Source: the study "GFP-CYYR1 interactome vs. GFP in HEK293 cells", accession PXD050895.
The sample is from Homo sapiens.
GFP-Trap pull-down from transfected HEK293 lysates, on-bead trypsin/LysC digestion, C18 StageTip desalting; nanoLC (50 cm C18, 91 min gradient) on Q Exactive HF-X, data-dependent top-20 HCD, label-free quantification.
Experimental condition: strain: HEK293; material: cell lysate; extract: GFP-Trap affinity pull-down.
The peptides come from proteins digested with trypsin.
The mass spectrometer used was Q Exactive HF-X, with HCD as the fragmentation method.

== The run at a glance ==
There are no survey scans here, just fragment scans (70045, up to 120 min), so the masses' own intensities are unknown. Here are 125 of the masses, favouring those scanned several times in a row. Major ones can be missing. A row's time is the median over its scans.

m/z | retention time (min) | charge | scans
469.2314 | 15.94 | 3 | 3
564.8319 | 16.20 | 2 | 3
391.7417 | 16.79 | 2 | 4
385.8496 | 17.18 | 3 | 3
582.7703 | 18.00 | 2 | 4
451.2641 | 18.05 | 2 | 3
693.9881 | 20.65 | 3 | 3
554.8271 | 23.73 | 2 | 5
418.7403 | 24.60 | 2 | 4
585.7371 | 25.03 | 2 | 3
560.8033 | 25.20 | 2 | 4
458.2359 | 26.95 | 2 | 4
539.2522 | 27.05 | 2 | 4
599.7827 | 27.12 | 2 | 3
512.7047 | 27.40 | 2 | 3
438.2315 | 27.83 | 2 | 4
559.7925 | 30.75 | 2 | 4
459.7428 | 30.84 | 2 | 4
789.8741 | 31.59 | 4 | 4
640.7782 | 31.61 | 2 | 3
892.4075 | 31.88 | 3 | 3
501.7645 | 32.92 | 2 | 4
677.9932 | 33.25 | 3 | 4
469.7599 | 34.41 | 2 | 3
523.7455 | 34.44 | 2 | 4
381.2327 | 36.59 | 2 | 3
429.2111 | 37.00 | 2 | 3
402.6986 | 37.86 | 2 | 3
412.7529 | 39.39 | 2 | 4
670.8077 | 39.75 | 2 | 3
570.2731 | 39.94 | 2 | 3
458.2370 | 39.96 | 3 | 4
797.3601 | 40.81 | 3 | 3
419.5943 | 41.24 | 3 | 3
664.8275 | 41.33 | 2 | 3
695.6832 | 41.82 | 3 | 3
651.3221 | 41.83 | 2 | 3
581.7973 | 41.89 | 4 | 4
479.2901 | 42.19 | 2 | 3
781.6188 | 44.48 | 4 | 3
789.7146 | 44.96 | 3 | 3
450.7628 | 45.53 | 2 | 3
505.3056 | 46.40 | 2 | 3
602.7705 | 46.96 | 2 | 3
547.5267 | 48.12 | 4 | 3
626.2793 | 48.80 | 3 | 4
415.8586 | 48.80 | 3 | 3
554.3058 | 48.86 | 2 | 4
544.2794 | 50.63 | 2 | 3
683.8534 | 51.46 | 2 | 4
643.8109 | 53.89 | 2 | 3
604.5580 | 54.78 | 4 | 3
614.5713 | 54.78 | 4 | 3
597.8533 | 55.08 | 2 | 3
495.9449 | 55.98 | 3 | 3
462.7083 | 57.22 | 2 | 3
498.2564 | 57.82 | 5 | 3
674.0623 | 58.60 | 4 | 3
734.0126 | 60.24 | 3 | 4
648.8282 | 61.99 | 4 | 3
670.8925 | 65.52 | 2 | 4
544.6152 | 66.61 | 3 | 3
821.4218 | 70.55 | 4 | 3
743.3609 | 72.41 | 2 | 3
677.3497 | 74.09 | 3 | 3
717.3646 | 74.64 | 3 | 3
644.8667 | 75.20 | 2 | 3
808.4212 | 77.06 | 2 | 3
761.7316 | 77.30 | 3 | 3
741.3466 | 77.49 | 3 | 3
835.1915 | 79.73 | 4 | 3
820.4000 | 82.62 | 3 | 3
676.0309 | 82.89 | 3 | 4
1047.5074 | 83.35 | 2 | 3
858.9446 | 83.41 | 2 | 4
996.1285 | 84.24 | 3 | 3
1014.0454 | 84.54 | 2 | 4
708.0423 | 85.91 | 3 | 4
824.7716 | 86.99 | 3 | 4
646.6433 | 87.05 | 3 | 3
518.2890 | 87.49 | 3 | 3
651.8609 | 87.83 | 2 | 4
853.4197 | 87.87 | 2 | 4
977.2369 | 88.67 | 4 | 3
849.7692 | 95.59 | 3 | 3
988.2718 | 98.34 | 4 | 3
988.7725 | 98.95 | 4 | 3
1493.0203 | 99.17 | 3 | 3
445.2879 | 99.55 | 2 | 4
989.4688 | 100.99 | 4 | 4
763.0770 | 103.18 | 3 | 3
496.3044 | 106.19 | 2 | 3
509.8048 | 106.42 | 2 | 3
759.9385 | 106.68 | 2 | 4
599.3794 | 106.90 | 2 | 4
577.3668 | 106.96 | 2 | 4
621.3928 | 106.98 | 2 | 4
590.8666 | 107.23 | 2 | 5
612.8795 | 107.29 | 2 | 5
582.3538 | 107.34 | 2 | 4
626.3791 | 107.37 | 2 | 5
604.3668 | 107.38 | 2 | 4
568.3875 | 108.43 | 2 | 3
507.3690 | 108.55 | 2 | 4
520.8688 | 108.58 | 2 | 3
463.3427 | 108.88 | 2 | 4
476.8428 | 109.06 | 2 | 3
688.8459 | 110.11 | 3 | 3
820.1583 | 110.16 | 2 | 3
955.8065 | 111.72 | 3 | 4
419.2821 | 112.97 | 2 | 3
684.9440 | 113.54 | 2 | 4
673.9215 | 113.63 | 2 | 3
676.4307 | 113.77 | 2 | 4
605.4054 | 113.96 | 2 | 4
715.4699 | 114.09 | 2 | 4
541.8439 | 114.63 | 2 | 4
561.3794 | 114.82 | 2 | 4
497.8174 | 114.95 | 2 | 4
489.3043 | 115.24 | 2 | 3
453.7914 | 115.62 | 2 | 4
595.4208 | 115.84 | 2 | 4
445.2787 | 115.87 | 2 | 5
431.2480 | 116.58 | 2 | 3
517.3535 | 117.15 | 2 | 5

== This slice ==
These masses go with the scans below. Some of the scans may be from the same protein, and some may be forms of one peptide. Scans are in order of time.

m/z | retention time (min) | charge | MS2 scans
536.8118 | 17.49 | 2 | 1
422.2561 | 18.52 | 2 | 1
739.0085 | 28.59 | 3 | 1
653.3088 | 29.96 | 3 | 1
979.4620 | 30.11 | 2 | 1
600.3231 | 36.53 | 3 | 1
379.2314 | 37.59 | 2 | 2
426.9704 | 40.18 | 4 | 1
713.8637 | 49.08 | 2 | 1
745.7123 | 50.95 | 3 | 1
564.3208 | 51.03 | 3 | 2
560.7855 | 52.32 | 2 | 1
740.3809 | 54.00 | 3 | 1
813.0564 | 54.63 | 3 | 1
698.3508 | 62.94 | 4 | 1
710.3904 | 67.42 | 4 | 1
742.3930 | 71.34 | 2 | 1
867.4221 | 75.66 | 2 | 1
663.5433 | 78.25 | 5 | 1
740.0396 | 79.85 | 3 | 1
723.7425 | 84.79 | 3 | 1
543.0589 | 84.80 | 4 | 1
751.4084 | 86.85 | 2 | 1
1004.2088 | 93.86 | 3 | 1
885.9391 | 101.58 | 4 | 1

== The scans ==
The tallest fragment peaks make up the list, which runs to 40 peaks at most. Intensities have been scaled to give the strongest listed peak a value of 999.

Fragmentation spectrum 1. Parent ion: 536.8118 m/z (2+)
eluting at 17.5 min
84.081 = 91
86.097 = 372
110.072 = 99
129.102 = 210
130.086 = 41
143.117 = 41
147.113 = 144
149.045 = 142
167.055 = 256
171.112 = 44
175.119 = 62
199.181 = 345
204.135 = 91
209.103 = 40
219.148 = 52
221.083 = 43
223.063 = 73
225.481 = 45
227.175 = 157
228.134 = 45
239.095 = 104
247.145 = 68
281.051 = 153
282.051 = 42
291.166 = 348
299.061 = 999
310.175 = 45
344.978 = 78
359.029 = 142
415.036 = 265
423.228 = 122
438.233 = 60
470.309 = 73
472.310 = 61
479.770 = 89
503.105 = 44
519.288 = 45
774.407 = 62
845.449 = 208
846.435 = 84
What it could be:
* LLAEQQNKK picked at isotope +1, probability 0.99
Peaks accounted for: 147.113 [y1] | 774.407 [y6] | 845.449 [y7] | 423.228 [y7++] | 479.770 [y8++] | 227.175 [b2] | 129.102 [y1-H2O] | 130.086 [y1-NH3] | 199.181 [a2] | 84.081 [imm(K-NH3)] | 86.097 [imm(L/I)]

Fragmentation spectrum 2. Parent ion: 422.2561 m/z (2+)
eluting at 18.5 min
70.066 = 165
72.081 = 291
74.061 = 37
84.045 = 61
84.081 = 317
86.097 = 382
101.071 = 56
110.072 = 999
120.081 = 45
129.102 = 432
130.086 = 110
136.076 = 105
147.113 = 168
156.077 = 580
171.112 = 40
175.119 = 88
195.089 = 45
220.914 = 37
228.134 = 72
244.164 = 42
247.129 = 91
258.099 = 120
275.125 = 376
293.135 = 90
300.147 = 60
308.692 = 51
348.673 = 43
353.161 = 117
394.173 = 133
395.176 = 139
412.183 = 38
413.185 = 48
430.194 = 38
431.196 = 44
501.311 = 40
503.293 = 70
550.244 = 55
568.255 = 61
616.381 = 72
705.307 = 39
What it could be:
* AGVLAERK, probability 0.90
Peaks accounted for: 147.113 [y1] | 503.293 [y4] | 616.381 [y5] | 308.692 [y5++] | 228.134 [b3] | 129.102 [y1-H2O] | 130.086 [y1-NH3] | 101.071 [a2] | 72.081 [imm(V)] | 84.045 [imm(E-H2O)] | 84.081 [imm(K-NH3)] | 86.097 [imm(L/I)]

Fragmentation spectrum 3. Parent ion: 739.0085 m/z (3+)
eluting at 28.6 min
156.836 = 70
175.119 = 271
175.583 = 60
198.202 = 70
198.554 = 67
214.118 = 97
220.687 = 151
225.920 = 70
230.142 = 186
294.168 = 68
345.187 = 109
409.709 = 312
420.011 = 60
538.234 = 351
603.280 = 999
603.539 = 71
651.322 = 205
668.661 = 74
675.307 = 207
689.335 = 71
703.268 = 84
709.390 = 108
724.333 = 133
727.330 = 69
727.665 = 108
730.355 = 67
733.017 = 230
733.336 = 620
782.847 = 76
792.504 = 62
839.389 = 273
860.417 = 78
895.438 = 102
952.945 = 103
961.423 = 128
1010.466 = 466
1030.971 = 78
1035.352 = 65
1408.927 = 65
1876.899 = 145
What it could be:
* HREDIPFDGTNDETERQR, probability 0.99
Peaks accounted for: 175.119 [y1] | 230.142 [y3++] | 345.187 [y5++] | 409.709 [y6++] | 603.280 [y10++] | 782.847 [y13++] | 839.389 [y14++] | 961.423 [y16++] | 294.168 [b2] | 538.234 [b4] | 651.322 [b5] | 895.438 [b7] | 1010.466 [b8] | 1030.971 [y17-NH3++] | 730.355 [b6-H2O] | 733.017 [parent-H2O+++] | 733.336 [parent-NH3+++]

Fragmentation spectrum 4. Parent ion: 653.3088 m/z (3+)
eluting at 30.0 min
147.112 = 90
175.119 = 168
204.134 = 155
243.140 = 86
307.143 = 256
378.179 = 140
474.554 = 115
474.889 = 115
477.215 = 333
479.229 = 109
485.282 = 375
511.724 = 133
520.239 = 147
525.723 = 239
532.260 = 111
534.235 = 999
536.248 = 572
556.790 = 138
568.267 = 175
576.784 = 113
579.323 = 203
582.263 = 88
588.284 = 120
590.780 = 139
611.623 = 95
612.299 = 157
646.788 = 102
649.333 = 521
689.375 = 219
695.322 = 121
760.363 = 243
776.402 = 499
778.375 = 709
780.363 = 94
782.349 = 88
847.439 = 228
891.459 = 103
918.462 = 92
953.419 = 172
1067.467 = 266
What it could be:
* TGVHHYSGNNIELGTACGK, probability 0.99
Peaks accounted for: 147.112 [y1] | 204.134 [y2] | 307.143 [y3] | 378.179 [y4] | 479.229 [y5] | 536.248 [y6] | 649.333 [y7] | 778.375 [y8] | 891.459 [y9] | 532.260 [b5] | 695.322 [b6] | 782.349 [b7] | 953.419 [b9] | 477.215 [b9++] | 1067.467 [b10] | 534.235 [b10++] | 590.780 [b11++] | 760.363 [y8-H2O] | 525.723 [b10-NH3++] | 582.263 [b11-NH3++] | 646.788 [b12-NH3++]

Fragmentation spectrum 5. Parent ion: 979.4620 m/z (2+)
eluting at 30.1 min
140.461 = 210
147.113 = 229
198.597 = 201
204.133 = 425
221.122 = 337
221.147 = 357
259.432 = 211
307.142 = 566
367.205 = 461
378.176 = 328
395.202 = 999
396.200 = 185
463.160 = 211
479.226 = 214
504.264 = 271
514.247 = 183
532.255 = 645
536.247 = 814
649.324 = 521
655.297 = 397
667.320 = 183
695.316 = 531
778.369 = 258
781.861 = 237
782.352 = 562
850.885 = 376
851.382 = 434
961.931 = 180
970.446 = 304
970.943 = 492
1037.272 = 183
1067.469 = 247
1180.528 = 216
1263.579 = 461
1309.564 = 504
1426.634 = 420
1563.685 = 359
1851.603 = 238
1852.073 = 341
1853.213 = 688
Same neutral mass as scan 4, at another charge and at about the same time. Recurring here: that scan's y1, y2, y3, y4, y5, y6, y7 and y8.
What it could be:
* TGVHHYSGNNIELGTACGK, probability 0.99
Peaks accounted for: 147.113 [y1] | 204.133 [y2] | 307.142 [y3] | 378.176 [y4] | 479.226 [y5] | 536.247 [y6] | 649.324 [y7] | 778.369 [y8] | 1263.579 [y13] | 1426.634 [y14] | 1563.685 [y15] | 850.885 [y16++] | 395.202 [b4] | 532.255 [b5] | 695.316 [b6] | 782.352 [b7] | 1067.469 [b10] | 1180.528 [b11] | 1309.564 [b12] | 655.297 [b12++] | 514.247 [b5-H2O] | 781.861 [b15-H2O++] | 367.205 [a4] | 504.264 [a5] | 970.446 [parent-H2O++] | 970.943 [parent-NH3++] | 851.382 [y16++ M+1]

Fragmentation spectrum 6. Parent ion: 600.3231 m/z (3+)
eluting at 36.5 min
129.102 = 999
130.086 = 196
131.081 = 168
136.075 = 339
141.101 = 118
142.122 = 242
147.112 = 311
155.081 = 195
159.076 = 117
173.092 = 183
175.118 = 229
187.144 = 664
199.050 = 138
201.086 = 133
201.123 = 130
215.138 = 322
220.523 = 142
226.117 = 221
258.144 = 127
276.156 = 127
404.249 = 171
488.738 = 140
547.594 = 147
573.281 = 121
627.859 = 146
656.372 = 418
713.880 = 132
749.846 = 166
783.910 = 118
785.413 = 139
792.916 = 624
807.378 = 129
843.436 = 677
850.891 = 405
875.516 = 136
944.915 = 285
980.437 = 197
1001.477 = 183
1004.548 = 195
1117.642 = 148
What it could be:
* ITSADGHIESSALLKEK, probability 0.99
Peaks accounted for: 147.112 [y1] | 276.156 [y2] | 404.249 [y3] | 875.516 [y8] | 1004.548 [y9] | 1117.642 [y10] | 627.859 [y11++] | 656.372 [y12++] | 713.880 [y13++] | 792.916 [y15++] | 843.436 [y16++] | 215.138 [b2] | 129.102 [y1-H2O] | 130.086 [y1-NH3] | 258.144 [y2-H2O] | 783.910 [y15-H2O++] | 187.144 [a2] | 131.081 [internal-SA-CO] | 159.076 [internal-SA]

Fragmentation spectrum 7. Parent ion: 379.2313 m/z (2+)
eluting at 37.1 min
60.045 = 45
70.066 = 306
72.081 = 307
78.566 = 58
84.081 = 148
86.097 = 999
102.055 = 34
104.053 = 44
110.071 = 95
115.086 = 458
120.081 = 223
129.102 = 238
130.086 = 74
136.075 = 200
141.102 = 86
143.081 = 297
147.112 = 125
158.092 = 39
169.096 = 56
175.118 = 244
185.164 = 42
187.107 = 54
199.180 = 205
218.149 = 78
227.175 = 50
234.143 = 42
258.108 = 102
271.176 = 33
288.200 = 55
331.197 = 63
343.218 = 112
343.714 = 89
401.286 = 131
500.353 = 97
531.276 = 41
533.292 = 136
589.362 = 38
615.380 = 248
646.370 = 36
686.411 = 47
What it could be:
* AADVLLR, probability 0.99
Peaks accounted for: 175.118 [y1] | 288.200 [y2] | 401.286 [y3] | 500.353 [y4] | 615.380 [y5] | 686.411 [y6] | 343.714 [y6++] | 143.081 [b2] | 258.108 [b3] | 158.092 [y1-NH3] | 271.176 [y2-NH3] | 115.086 [a2] | 199.180 [internal-LL-CO] | 227.175 [internal-LL] | 72.081 [imm(V)] | 86.097 [imm(L/I)]

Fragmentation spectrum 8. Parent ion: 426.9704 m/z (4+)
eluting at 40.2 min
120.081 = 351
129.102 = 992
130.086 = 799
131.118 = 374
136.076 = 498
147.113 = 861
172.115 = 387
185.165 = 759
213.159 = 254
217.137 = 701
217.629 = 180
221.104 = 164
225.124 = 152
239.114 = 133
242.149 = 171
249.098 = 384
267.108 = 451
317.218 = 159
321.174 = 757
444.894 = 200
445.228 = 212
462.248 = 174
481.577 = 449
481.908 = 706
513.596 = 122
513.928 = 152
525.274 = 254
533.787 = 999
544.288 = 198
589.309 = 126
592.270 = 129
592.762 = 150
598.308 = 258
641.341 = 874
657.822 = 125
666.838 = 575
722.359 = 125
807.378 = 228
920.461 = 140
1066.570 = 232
What it could be:
* MLQHEPDRAFYGLK, probability 0.90
Peaks accounted for: 147.113 [y1] | 317.218 [y3] | 1066.570 [y9] | 533.787 [y9++] | 598.308 [y10++] | 666.838 [y11++] | 444.894 [y11+++] | 525.274 [y13+++] | 129.102 [y1-H2O] | 130.086 [y1-NH3] | 589.309 [y10-H2O++] | 722.359 [y12-NH3++] | 217.137 [a2] | 239.114 [internal-HE-CO] | 242.149 [internal-LQ] | 249.098 [internal-HE-H2O] | 267.108 [internal-HE] | 120.081 [imm(F)] | 136.076 [imm(Y)] | 445.228 [y11+++ M+1]

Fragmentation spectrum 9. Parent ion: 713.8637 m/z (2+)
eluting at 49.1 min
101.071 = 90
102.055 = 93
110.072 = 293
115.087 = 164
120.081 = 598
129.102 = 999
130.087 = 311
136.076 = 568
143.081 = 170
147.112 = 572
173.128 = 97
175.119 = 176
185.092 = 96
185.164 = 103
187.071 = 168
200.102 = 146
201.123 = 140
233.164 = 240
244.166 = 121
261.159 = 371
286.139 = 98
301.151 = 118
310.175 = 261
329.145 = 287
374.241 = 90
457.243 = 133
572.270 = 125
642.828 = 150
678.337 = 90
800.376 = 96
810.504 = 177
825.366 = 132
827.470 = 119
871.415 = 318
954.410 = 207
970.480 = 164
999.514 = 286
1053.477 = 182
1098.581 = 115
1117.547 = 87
What it could be:
* AAGEVKALDDFYK, probability 0.99
Peaks accounted for: 147.112 [y1] | 310.175 [y2] | 457.243 [y3] | 572.270 [y4] | 800.376 [y6] | 871.415 [y7] | 999.514 [y8] | 1098.581 [y9] | 642.828 [y11++] | 143.081 [b2] | 200.102 [b3] | 329.145 [b4] | 970.480 [b10] | 1117.547 [b11] | 129.102 [y1-H2O] | 130.087 [y1-NH3] | 115.087 [a2] | 301.151 [a4] | 187.071 [internal-GE] | 286.139 [internal-GEV] | 102.055 [imm(E)] | 120.081 [imm(F)] | 136.076 [imm(Y)]

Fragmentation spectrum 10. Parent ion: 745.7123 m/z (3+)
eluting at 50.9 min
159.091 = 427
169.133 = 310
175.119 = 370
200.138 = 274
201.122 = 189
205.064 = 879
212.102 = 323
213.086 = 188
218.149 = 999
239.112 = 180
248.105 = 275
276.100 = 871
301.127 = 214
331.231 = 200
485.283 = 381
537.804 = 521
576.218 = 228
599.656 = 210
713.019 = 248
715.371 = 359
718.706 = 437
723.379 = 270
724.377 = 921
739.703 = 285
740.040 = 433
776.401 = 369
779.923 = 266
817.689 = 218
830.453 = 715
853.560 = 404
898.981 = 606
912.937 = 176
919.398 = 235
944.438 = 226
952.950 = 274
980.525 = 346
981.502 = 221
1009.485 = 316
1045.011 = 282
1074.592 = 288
What it could be:
* M(ox)GAYHTIELEPNRQFTLAK, probability 0.99
Peaks accounted for: 218.149 [y2] | 331.231 [y3] | 1074.592 [y9] | 537.804 [y9++] | 723.379 [y12++] | 779.923 [y13++] | 830.453 [y14++] | 898.981 [y15++] | 980.525 [y16++] | 205.064 [b2] | 276.100 [b3] | 576.218 [b5] | 919.398 [b8] | 952.950 [b16++] | 1009.485 [b17++] | 1045.011 [b18++] | 200.138 [y2-H2O] | 201.122 [y2-NH3] | 212.102 [b3-CH4SO] | 944.438 [b16-NH3++] | 248.105 [a3] | 724.377 [parent-CH4SO+++] | 739.703 [parent-H2O+++] | 740.040 [parent-NH3+++] | 239.112 [internal-HT] | 301.127 [internal-YH]

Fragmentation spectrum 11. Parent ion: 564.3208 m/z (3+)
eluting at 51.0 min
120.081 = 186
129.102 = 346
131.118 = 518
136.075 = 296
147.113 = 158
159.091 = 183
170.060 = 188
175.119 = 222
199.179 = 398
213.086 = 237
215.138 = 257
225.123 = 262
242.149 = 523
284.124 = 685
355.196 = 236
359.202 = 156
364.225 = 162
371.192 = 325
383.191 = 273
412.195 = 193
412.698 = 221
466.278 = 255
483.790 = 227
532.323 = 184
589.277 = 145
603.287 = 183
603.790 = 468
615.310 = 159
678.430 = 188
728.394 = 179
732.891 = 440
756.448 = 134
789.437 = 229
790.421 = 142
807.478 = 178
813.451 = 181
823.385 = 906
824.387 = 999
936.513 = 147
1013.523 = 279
What it could be:
* LIGRDTVEEIVYRK, probability 0.99
Peaks accounted for: 147.113 [y1] | 466.278 [y3] | 678.430 [y5] | 807.478 [y6] | 936.513 [y7] | 732.891 [y12++] | 789.437 [y13++] | 1013.523 [b9] | 129.102 [y1-H2O] | 199.179 [a2] | 532.323 [internal-IVYR] | 136.075 [imm(Y)]

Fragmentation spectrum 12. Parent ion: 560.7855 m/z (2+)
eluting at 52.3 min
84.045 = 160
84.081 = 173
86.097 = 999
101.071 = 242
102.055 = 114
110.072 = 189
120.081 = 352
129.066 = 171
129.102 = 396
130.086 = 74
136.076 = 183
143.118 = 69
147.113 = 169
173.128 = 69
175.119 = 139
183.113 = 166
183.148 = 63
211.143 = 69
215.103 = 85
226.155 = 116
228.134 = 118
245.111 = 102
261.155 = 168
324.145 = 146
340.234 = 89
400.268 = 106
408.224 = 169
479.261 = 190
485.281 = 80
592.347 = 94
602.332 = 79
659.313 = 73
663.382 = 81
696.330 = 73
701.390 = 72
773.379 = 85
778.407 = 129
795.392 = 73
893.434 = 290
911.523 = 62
What it could be:
* GAVDDAIAFGGK, probability 0.99
Peaks accounted for: 147.113 [y1] | 261.155 [y3] | 408.224 [y4] | 479.261 [y5] | 592.347 [y6] | 663.382 [y7] | 778.407 [y8] | 893.434 [y9] | 129.066 [b2] | 228.134 [b3] | 129.102 [y1-H2O] | 130.086 [y1-NH3] | 101.071 [a2] | 215.103 [internal-VD] | 84.081 [imm(K-NH3)] | 86.097 [imm(L/I)] | 120.081 [imm(F)]

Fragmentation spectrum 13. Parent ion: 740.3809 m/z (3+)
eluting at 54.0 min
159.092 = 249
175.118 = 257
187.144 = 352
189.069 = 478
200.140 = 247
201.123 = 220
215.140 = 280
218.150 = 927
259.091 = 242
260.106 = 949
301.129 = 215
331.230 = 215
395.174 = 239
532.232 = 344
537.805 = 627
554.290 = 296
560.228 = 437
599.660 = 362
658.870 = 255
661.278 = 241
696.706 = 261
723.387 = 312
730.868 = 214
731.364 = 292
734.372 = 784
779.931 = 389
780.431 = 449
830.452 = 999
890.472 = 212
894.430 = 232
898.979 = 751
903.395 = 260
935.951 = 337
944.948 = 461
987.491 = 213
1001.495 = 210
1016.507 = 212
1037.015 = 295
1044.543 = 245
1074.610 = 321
Against scan 10, this peptide measures about 15.99 Da lighter. The peaks in common include that scan's y2, y3, y9, y9++, y12++, y13++, y14++ and y15++. Moved by the same mass, divided by the ion's charge: that scan's b2 to 189.069, b3 to 260.106, b5 to 560.228, b8 to 903.395, b16++ to 944.948.
What it could be:
* MGAYHTIELEPNRQFTLAK, probability 0.99
Peaks accounted for: 218.150 [y2] | 331.230 [y3] | 1074.610 [y9] | 537.805 [y9++] | 658.870 [y11++] | 723.387 [y12++] | 779.931 [y13++] | 830.452 [y14++] | 898.979 [y15++] | 1044.543 [y18++] | 189.069 [b2] | 260.106 [b3] | 560.228 [b5] | 661.278 [b6] | 903.395 [b8] | 894.430 [b15++] | 944.948 [b16++] | 1001.495 [b17++] | 1037.015 [b18++] | 200.140 [y2-H2O] | 201.123 [y2-NH3] | 890.472 [y15-NH3++] | 935.951 [b16-H2O++] | 532.232 [a5] | 734.372 [parent-H2O+++] | 187.144 [internal-TI-CO] | 215.140 [internal-TI] | 301.129 [internal-YH] | 780.431 [y13++ M+1]

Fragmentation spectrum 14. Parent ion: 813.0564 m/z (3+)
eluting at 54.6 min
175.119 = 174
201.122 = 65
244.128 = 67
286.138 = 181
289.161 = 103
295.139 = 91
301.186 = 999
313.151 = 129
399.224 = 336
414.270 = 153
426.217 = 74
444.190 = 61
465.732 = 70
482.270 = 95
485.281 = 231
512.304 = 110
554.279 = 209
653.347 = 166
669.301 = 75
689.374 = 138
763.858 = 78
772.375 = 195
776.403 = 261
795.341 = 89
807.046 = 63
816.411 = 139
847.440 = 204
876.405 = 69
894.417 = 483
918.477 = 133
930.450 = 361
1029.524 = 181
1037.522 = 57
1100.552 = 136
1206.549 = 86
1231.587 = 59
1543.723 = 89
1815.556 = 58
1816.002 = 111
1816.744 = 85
What it could be:
* KDSETSFVPTNMAVNYVQHNR, probability 0.99
Peaks accounted for: 175.119 [y1] | 289.161 [y2] | 426.217 [y3] | 554.279 [y4] | 653.347 [y5] | 816.411 [y6] | 930.450 [y7] | 465.732 [y7++] | 1029.524 [y8] | 1100.552 [y9] | 1231.587 [y10] | 1543.723 [y13] | 772.375 [y13++] | 244.128 [b2] | 795.341 [b7] | 894.417 [b8] | 1206.549 [b11] | 669.301 [b12++] | 763.858 [y13-NH3++] | 313.151 [b3-H2O] | 876.405 [b8-H2O] | 807.046 [parent-H2O+++] | 444.190 [internal-PTNM]

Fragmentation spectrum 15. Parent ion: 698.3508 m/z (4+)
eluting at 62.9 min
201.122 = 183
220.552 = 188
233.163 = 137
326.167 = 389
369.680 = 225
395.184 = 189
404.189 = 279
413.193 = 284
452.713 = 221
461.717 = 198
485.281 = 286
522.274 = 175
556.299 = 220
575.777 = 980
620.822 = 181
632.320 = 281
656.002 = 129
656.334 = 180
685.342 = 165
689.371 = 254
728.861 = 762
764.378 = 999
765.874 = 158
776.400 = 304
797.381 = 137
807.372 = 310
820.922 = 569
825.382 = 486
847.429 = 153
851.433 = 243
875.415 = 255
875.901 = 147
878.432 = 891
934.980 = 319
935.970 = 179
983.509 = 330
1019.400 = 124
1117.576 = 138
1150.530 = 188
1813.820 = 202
What it could be:
* DRIHESSPLDLASEEPERLPCLQR, probability 0.99
Peaks accounted for: 556.299 [y9++] | 620.822 [y10++] | 685.342 [y11++] | 728.861 [y12++] | 764.378 [y13++] | 820.922 [y14++] | 878.432 [y15++] | 934.980 [y16++] | 983.509 [y17++] | 656.002 [y17+++] | 522.274 [b4] | 326.167 [b5++] | 369.680 [b6++] | 825.382 [b7] | 413.193 [b7++] | 461.717 [b8++] | 1150.530 [b10] | 575.777 [b10++] | 632.320 [b11++] | 807.372 [b7-H2O] | 404.189 [b7-H2O++] | 452.713 [b8-H2O++] | 797.381 [a7] | 656.334 [y17+++ M+1]

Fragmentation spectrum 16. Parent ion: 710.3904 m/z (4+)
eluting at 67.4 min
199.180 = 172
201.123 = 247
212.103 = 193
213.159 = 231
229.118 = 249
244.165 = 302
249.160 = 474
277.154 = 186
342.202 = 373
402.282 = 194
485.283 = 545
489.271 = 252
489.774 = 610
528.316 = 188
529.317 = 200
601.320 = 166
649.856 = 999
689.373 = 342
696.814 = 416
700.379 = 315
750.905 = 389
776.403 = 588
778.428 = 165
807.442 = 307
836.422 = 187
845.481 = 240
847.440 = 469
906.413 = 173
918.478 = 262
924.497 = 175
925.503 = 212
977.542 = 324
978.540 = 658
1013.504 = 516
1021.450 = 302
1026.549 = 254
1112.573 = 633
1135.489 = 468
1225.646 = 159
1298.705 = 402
What it could be:
* YLATAHIDGAVIITTPQEVSLQDVRK, probability 0.90
Peaks accounted for: 402.282 [y3] | 845.481 [y7] | 1298.705 [y11] | 649.856 [y11++] | 700.379 [y12++] | 750.905 [y13++] | 807.442 [y14++] | 977.542 [y18++] | 277.154 [b2] | 1013.504 [b10] | 1112.573 [b11] | 1225.646 [b12] | 1026.549 [y19-NH3++] | 249.160 [a2] | 201.123 [internal-SL] | 213.159 [internal-VI] | 229.118 [internal-ID]

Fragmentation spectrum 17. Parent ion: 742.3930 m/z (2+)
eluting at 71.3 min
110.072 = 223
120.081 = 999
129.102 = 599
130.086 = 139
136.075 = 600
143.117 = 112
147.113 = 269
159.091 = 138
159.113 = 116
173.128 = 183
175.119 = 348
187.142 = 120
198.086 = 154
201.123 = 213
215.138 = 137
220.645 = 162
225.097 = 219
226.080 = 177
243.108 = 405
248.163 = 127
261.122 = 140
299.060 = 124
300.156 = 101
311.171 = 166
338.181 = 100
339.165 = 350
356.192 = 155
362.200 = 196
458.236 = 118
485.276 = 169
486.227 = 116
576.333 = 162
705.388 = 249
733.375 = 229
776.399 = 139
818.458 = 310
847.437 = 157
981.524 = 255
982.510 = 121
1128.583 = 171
What it could be:
* QNLFYLETLNTK, probability 0.99
Peaks accounted for: 147.113 [y1] | 248.163 [y2] | 362.200 [y3] | 576.333 [y5] | 818.458 [y7] | 981.524 [y8] | 1128.583 [y9] | 243.108 [b2] | 356.192 [b3] | 129.102 [y1-H2O] | 130.086 [y1-NH3] | 225.097 [b2-H2O] | 226.080 [b2-NH3] | 338.181 [b3-H2O] | 339.165 [b3-NH3] | 187.142 [internal-TL-CO] | 215.138 [internal-TL] | 120.081 [imm(F)] | 136.075 [imm(Y)]

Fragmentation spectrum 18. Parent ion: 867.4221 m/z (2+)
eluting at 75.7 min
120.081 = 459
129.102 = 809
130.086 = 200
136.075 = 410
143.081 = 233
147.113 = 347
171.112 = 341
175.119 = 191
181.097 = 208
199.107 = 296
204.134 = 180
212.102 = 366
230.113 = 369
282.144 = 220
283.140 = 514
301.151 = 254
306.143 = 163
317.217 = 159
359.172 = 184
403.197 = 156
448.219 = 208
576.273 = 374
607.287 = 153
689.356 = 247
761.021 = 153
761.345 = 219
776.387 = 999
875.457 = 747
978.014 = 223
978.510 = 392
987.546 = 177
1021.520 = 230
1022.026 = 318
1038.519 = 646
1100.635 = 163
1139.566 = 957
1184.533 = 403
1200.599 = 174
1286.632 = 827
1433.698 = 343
What it could be:
* AASAFFTYVSLSQEGR, probability 0.90
Peaks accounted for: 175.119 [y1] | 576.273 [y5] | 689.356 [y6] | 776.387 [y7] | 875.457 [y8] | 1038.519 [y9] | 1139.566 [y10] | 1286.632 [y11] | 1433.698 [y12] | 143.081 [b2] | 230.113 [b3] | 301.151 [b4] | 448.219 [b5] | 212.102 [b3-H2O] | 283.140 [b4-H2O] | 306.143 [internal-SAF] | 120.081 [imm(F)] | 136.075 [imm(Y)]

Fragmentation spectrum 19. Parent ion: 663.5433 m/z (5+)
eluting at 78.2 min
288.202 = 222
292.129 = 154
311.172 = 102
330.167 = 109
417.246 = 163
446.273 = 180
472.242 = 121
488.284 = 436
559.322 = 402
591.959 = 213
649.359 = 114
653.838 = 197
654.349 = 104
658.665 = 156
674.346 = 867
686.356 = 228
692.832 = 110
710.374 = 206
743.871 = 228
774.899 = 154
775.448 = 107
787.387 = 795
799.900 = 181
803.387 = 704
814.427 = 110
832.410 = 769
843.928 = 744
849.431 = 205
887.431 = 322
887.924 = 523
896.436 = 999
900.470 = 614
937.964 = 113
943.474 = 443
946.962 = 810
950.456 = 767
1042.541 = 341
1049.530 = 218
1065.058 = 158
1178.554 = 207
What it could be:
* QVEKANEAMAIDTLLISDELFRHQDVATR, probability 0.90
Peaks accounted for: 446.273 [y4] | 686.356 [y11++] | 743.871 [y12++] | 787.387 [y13++] | 843.928 [y14++] | 900.470 [y15++] | 1065.058 [y18++] | 710.374 [y18+++] | 814.427 [b15++] | 692.832 [b13-NH3++] | 330.167 [internal-IDT]

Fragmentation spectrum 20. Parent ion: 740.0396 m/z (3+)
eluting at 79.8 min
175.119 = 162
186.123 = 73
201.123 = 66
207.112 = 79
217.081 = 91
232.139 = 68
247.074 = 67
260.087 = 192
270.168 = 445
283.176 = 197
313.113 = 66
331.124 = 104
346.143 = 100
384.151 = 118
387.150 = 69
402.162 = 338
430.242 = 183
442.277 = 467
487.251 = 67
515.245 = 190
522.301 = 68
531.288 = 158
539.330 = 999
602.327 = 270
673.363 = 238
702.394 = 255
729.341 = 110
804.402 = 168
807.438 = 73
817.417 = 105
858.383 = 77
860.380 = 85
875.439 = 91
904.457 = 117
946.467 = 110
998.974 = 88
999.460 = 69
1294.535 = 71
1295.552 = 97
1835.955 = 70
What it could be:
* TDTSPVLETAGTVAAMAATPSAR, probability 0.90
Peaks accounted for: 175.119 [y1] | 430.242 [y4] | 531.288 [y5] | 602.327 [y6] | 673.363 [y7] | 804.402 [y8] | 875.439 [y9] | 217.081 [b2] | 207.112 [y4-NH3++] | 387.150 [b4-H2O]
Likely co-fragmented peptide: SGDAAIVDMVPGKPM(ox)CVESFSDYPPLGR [z=4] - 232.139 [y2] | 260.087 [b3] | 331.124 [b4] | 402.162 [b5] | 442.277 [y4] | 515.245 [b6] | 539.330 [y5] | 702.394 [y6] | 729.341 [b8] | 817.417 [y7] | 860.380 [b9] | 904.457 [y8]

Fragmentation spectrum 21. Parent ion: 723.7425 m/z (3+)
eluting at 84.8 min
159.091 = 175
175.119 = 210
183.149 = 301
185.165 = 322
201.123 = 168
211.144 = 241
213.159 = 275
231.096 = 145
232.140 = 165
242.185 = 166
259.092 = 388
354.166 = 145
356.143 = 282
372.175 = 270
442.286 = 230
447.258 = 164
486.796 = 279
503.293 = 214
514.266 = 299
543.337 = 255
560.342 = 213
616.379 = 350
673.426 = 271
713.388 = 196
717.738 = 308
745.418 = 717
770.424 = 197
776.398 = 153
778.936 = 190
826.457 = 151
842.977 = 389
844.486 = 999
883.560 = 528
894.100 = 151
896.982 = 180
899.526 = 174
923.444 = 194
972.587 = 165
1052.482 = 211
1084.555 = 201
What it could be:
* EELLKQLDDLKVELSQLR, probability 0.99
Peaks accounted for: 175.119 [y1] | 503.293 [y4] | 616.379 [y5] | 745.418 [y6] | 844.486 [y7] | 972.587 [y8] | 486.796 [y8++] | 543.337 [y9++] | 778.936 [y13++] | 842.977 [y14++] | 899.526 [y15++] | 259.092 [b2] | 372.175 [b3] | 1084.555 [b9] | 770.424 [y13-NH3++] | 354.166 [b3-H2O] | 231.096 [a2] | 717.738 [parent-H2O+++] | 201.123 [internal-LS] | 242.185 [internal-LK]
Likely co-fragmented peptide: VLVAQHDVYKGLLPEELTPLILATQK [z=4] - 213.159 [b2] | 447.258 [y4] | 560.342 [y5] | 673.426 [y6] | 883.560 [y8]

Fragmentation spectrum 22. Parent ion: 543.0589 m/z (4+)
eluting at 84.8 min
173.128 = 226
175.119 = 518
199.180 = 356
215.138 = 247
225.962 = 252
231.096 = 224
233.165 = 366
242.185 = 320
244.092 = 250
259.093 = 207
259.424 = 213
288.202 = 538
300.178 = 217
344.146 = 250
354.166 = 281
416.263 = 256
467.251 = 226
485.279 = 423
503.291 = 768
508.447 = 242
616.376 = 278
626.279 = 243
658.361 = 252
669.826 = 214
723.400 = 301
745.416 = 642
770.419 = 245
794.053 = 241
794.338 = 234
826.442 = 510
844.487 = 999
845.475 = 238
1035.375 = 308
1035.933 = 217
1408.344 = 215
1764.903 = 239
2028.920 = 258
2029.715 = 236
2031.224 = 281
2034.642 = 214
The same neutral mass as scan 21, at another charge and at about the same time. Shared peaks include that scan's b2, y1, y4, y5, y6 and y7.
What it could be:
* EELLKQLDDLKVELSQLR, probability 0.99
Peaks accounted for: 175.119 [y1] | 288.202 [y2] | 416.263 [y3] | 503.291 [y4] | 616.376 [y5] | 745.416 [y6] | 844.487 [y7] | 658.361 [y11++] | 259.093 [b2] | 485.279 [y4-H2O] | 300.178 [y5-NH3++] | 770.419 [y13-NH3++] | 354.166 [b3-H2O] | 467.251 [b4-H2O] | 723.400 [b6-H2O] | 231.096 [a2] | 242.185 [internal-LK] | 344.146 [internal-LDD]

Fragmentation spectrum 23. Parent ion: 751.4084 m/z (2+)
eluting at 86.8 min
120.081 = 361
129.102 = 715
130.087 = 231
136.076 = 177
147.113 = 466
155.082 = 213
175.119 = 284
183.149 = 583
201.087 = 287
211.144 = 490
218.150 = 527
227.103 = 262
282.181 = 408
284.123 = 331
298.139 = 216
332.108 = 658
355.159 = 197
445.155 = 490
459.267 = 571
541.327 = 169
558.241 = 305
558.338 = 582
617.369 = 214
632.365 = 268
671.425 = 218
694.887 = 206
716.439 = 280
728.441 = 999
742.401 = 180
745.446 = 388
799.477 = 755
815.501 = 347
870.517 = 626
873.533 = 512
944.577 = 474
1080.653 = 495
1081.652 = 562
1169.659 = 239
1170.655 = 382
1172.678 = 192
What it could be:
* (ac)-ASEDIAKLAETLAK, probability 0.99
Peaks accounted for: 147.113 [y1] | 218.150 [y2] | 632.365 [y6] | 745.446 [y7] | 873.533 [y8] | 944.577 [y9] | 694.887 [y13++] | 201.087 [b2] | 445.155 [b4] | 558.241 [b5] | 129.102 [y1-H2O] | 130.087 [y1-NH3] | 742.401 [parent-H2O++] | 332.108 [internal-SED]

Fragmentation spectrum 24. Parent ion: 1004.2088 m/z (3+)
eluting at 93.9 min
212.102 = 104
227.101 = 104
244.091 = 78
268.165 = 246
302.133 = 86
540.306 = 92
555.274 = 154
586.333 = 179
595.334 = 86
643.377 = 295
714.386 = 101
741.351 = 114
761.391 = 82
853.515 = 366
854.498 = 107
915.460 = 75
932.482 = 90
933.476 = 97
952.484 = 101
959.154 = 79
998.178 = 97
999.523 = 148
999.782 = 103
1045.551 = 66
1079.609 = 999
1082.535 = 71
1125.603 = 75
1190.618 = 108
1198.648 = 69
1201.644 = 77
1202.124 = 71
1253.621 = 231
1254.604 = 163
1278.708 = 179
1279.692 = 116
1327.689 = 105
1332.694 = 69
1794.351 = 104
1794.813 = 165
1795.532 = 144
What it could be:
* TAEPGVWLEAQAPVALVAQPEPLPATAGVK, probability 0.90
Peaks accounted for: 643.377 [y7] | 853.515 [y9] | 1079.609 [y11] | 540.306 [y11++] | 1278.708 [y13] | 302.133 [b3] | 555.274 [b6] | 741.351 [b7] | 1253.621 [b12] | 1190.618 [y12-NH3] | 595.334 [y12-H2O++] | 227.101 [internal-EP] | 268.165 [internal-APV]

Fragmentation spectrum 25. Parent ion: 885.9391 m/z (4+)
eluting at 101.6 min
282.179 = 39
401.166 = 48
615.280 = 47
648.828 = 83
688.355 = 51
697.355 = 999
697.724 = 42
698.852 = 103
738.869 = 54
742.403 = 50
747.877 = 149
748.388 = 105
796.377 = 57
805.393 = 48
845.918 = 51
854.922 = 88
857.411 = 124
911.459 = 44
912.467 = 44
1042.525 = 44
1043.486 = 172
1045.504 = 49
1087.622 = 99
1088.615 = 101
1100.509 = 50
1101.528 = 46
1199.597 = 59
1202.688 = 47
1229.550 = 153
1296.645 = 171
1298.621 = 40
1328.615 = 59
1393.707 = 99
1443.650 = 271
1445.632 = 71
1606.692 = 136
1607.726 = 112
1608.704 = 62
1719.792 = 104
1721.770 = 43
What it could be:
* (pyro)-QFLRDVDWGEVDYLIVDTPPGTSDEHLSVVR, probability 0.99
Peaks accounted for: 1199.597 [y11] | 1296.645 [y12] | 648.828 [y12++] | 1393.707 [y13] | 697.355 [y13++] | 747.877 [y14++] | 805.393 [y15++] | 854.922 [y16++] | 911.459 [y17++] | 857.411 [b7] | 1043.486 [b8] | 1100.509 [b9] | 1229.550 [b10] | 615.280 [b10++] | 1328.615 [b11] | 1443.650 [b12] | 1606.692 [b13] | 1719.792 [b14] | 688.355 [y13-H2O++] | 738.869 [y14-H2O++] | 796.377 [y15-H2O++] | 845.918 [y16-H2O++] | 401.166 [internal-GEVD]

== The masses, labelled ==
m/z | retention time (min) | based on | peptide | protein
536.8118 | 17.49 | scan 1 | LLAEQQNKK picked at isotope +1 | C9orf78
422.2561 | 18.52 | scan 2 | AGVLAERK | MRPS26
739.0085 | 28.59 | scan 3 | HREDIPFDGTNDETERQR | RWDD2B
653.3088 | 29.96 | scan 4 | TGVHHYSGNNIELGTACGK | RPL30
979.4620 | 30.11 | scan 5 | TGVHHYSGNNIELGTACGK | RPL30
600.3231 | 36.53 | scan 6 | ITSADGHIESSALLKEK | OXR1 (or a close relative)
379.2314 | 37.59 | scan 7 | AADVLLR | ASB6
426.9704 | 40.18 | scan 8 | MLQHEPDRAFYGLK | PELO
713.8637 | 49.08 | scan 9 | AAGEVKALDDFYK | PELO
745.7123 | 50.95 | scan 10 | M(ox)GAYHTIELEPNRQFTLAK | PELO
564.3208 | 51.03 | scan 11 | LIGRDTVEEIVYRK | CHD1L
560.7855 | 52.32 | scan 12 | GAVDDAIAFGGK | PEAK1
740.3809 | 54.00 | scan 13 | MGAYHTIELEPNRQFTLAK | PELO
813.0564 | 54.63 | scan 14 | KDSETSFVPTNMAVNYVQHNR | C9orf78
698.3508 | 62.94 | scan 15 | DRIHESSPLDLASEEPERLPCLQR | ASB6
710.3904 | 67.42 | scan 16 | YLATAHIDGAVIITTPQEVSLQDVRK | NUBP1
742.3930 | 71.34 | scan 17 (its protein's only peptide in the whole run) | QNLFYLETLNTK | XPO6 (rests on one peptide)
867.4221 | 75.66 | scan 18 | AASAFFTYVSLSQEGR | ACOT7
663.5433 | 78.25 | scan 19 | QVEKANEAMAIDTLLISDELFRHQDVATR | PELO
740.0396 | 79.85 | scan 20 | TDTSPVLETAGTVAAMAATPSAR | TRUB1
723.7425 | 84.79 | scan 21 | EELLKQLDDLKVELSQLR | RPL35
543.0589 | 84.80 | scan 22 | EELLKQLDDLKVELSQLR | RPL35
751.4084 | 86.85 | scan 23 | (ac)-ASEDIAKLAETLAK | RANGAP1
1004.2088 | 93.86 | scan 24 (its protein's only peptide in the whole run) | TAEPGVWLEAQAPVALVAQPEPLPATAGVK | KIF17 (rests on one peptide)
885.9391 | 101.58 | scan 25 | (pyro)-QFLRDVDWGEVDYLIVDTPPGTSDEHLSVVR | NUBP1

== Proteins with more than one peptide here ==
- Scans 1 and 14: 2 peptides of Splicing factor C9orf78 (C9orf78, Q9NZ63). These scans cover residues 197-226 of its 289 residues.
- Scans 7 and 15: 2 peptides of Ankyrin repeat and SOCS box protein 6 (ASB6, Q9NWX5). These scans cover residues 84-90 and 133-156 of its 421 residues.
- Scans 8, 9, 10, 13 and 19: 4 peptides of Protein pelota homolog (PELO, Q9BRX2). These scans cover residues 96-114 and 271-326 of its 385 residues.
- Scans 16 and 25: 2 peptides of Cytosolic Fe-S cluster assembly factor NUBP1 (NUBP1, P53384). These scans cover residues 155-211 of its 320 residues.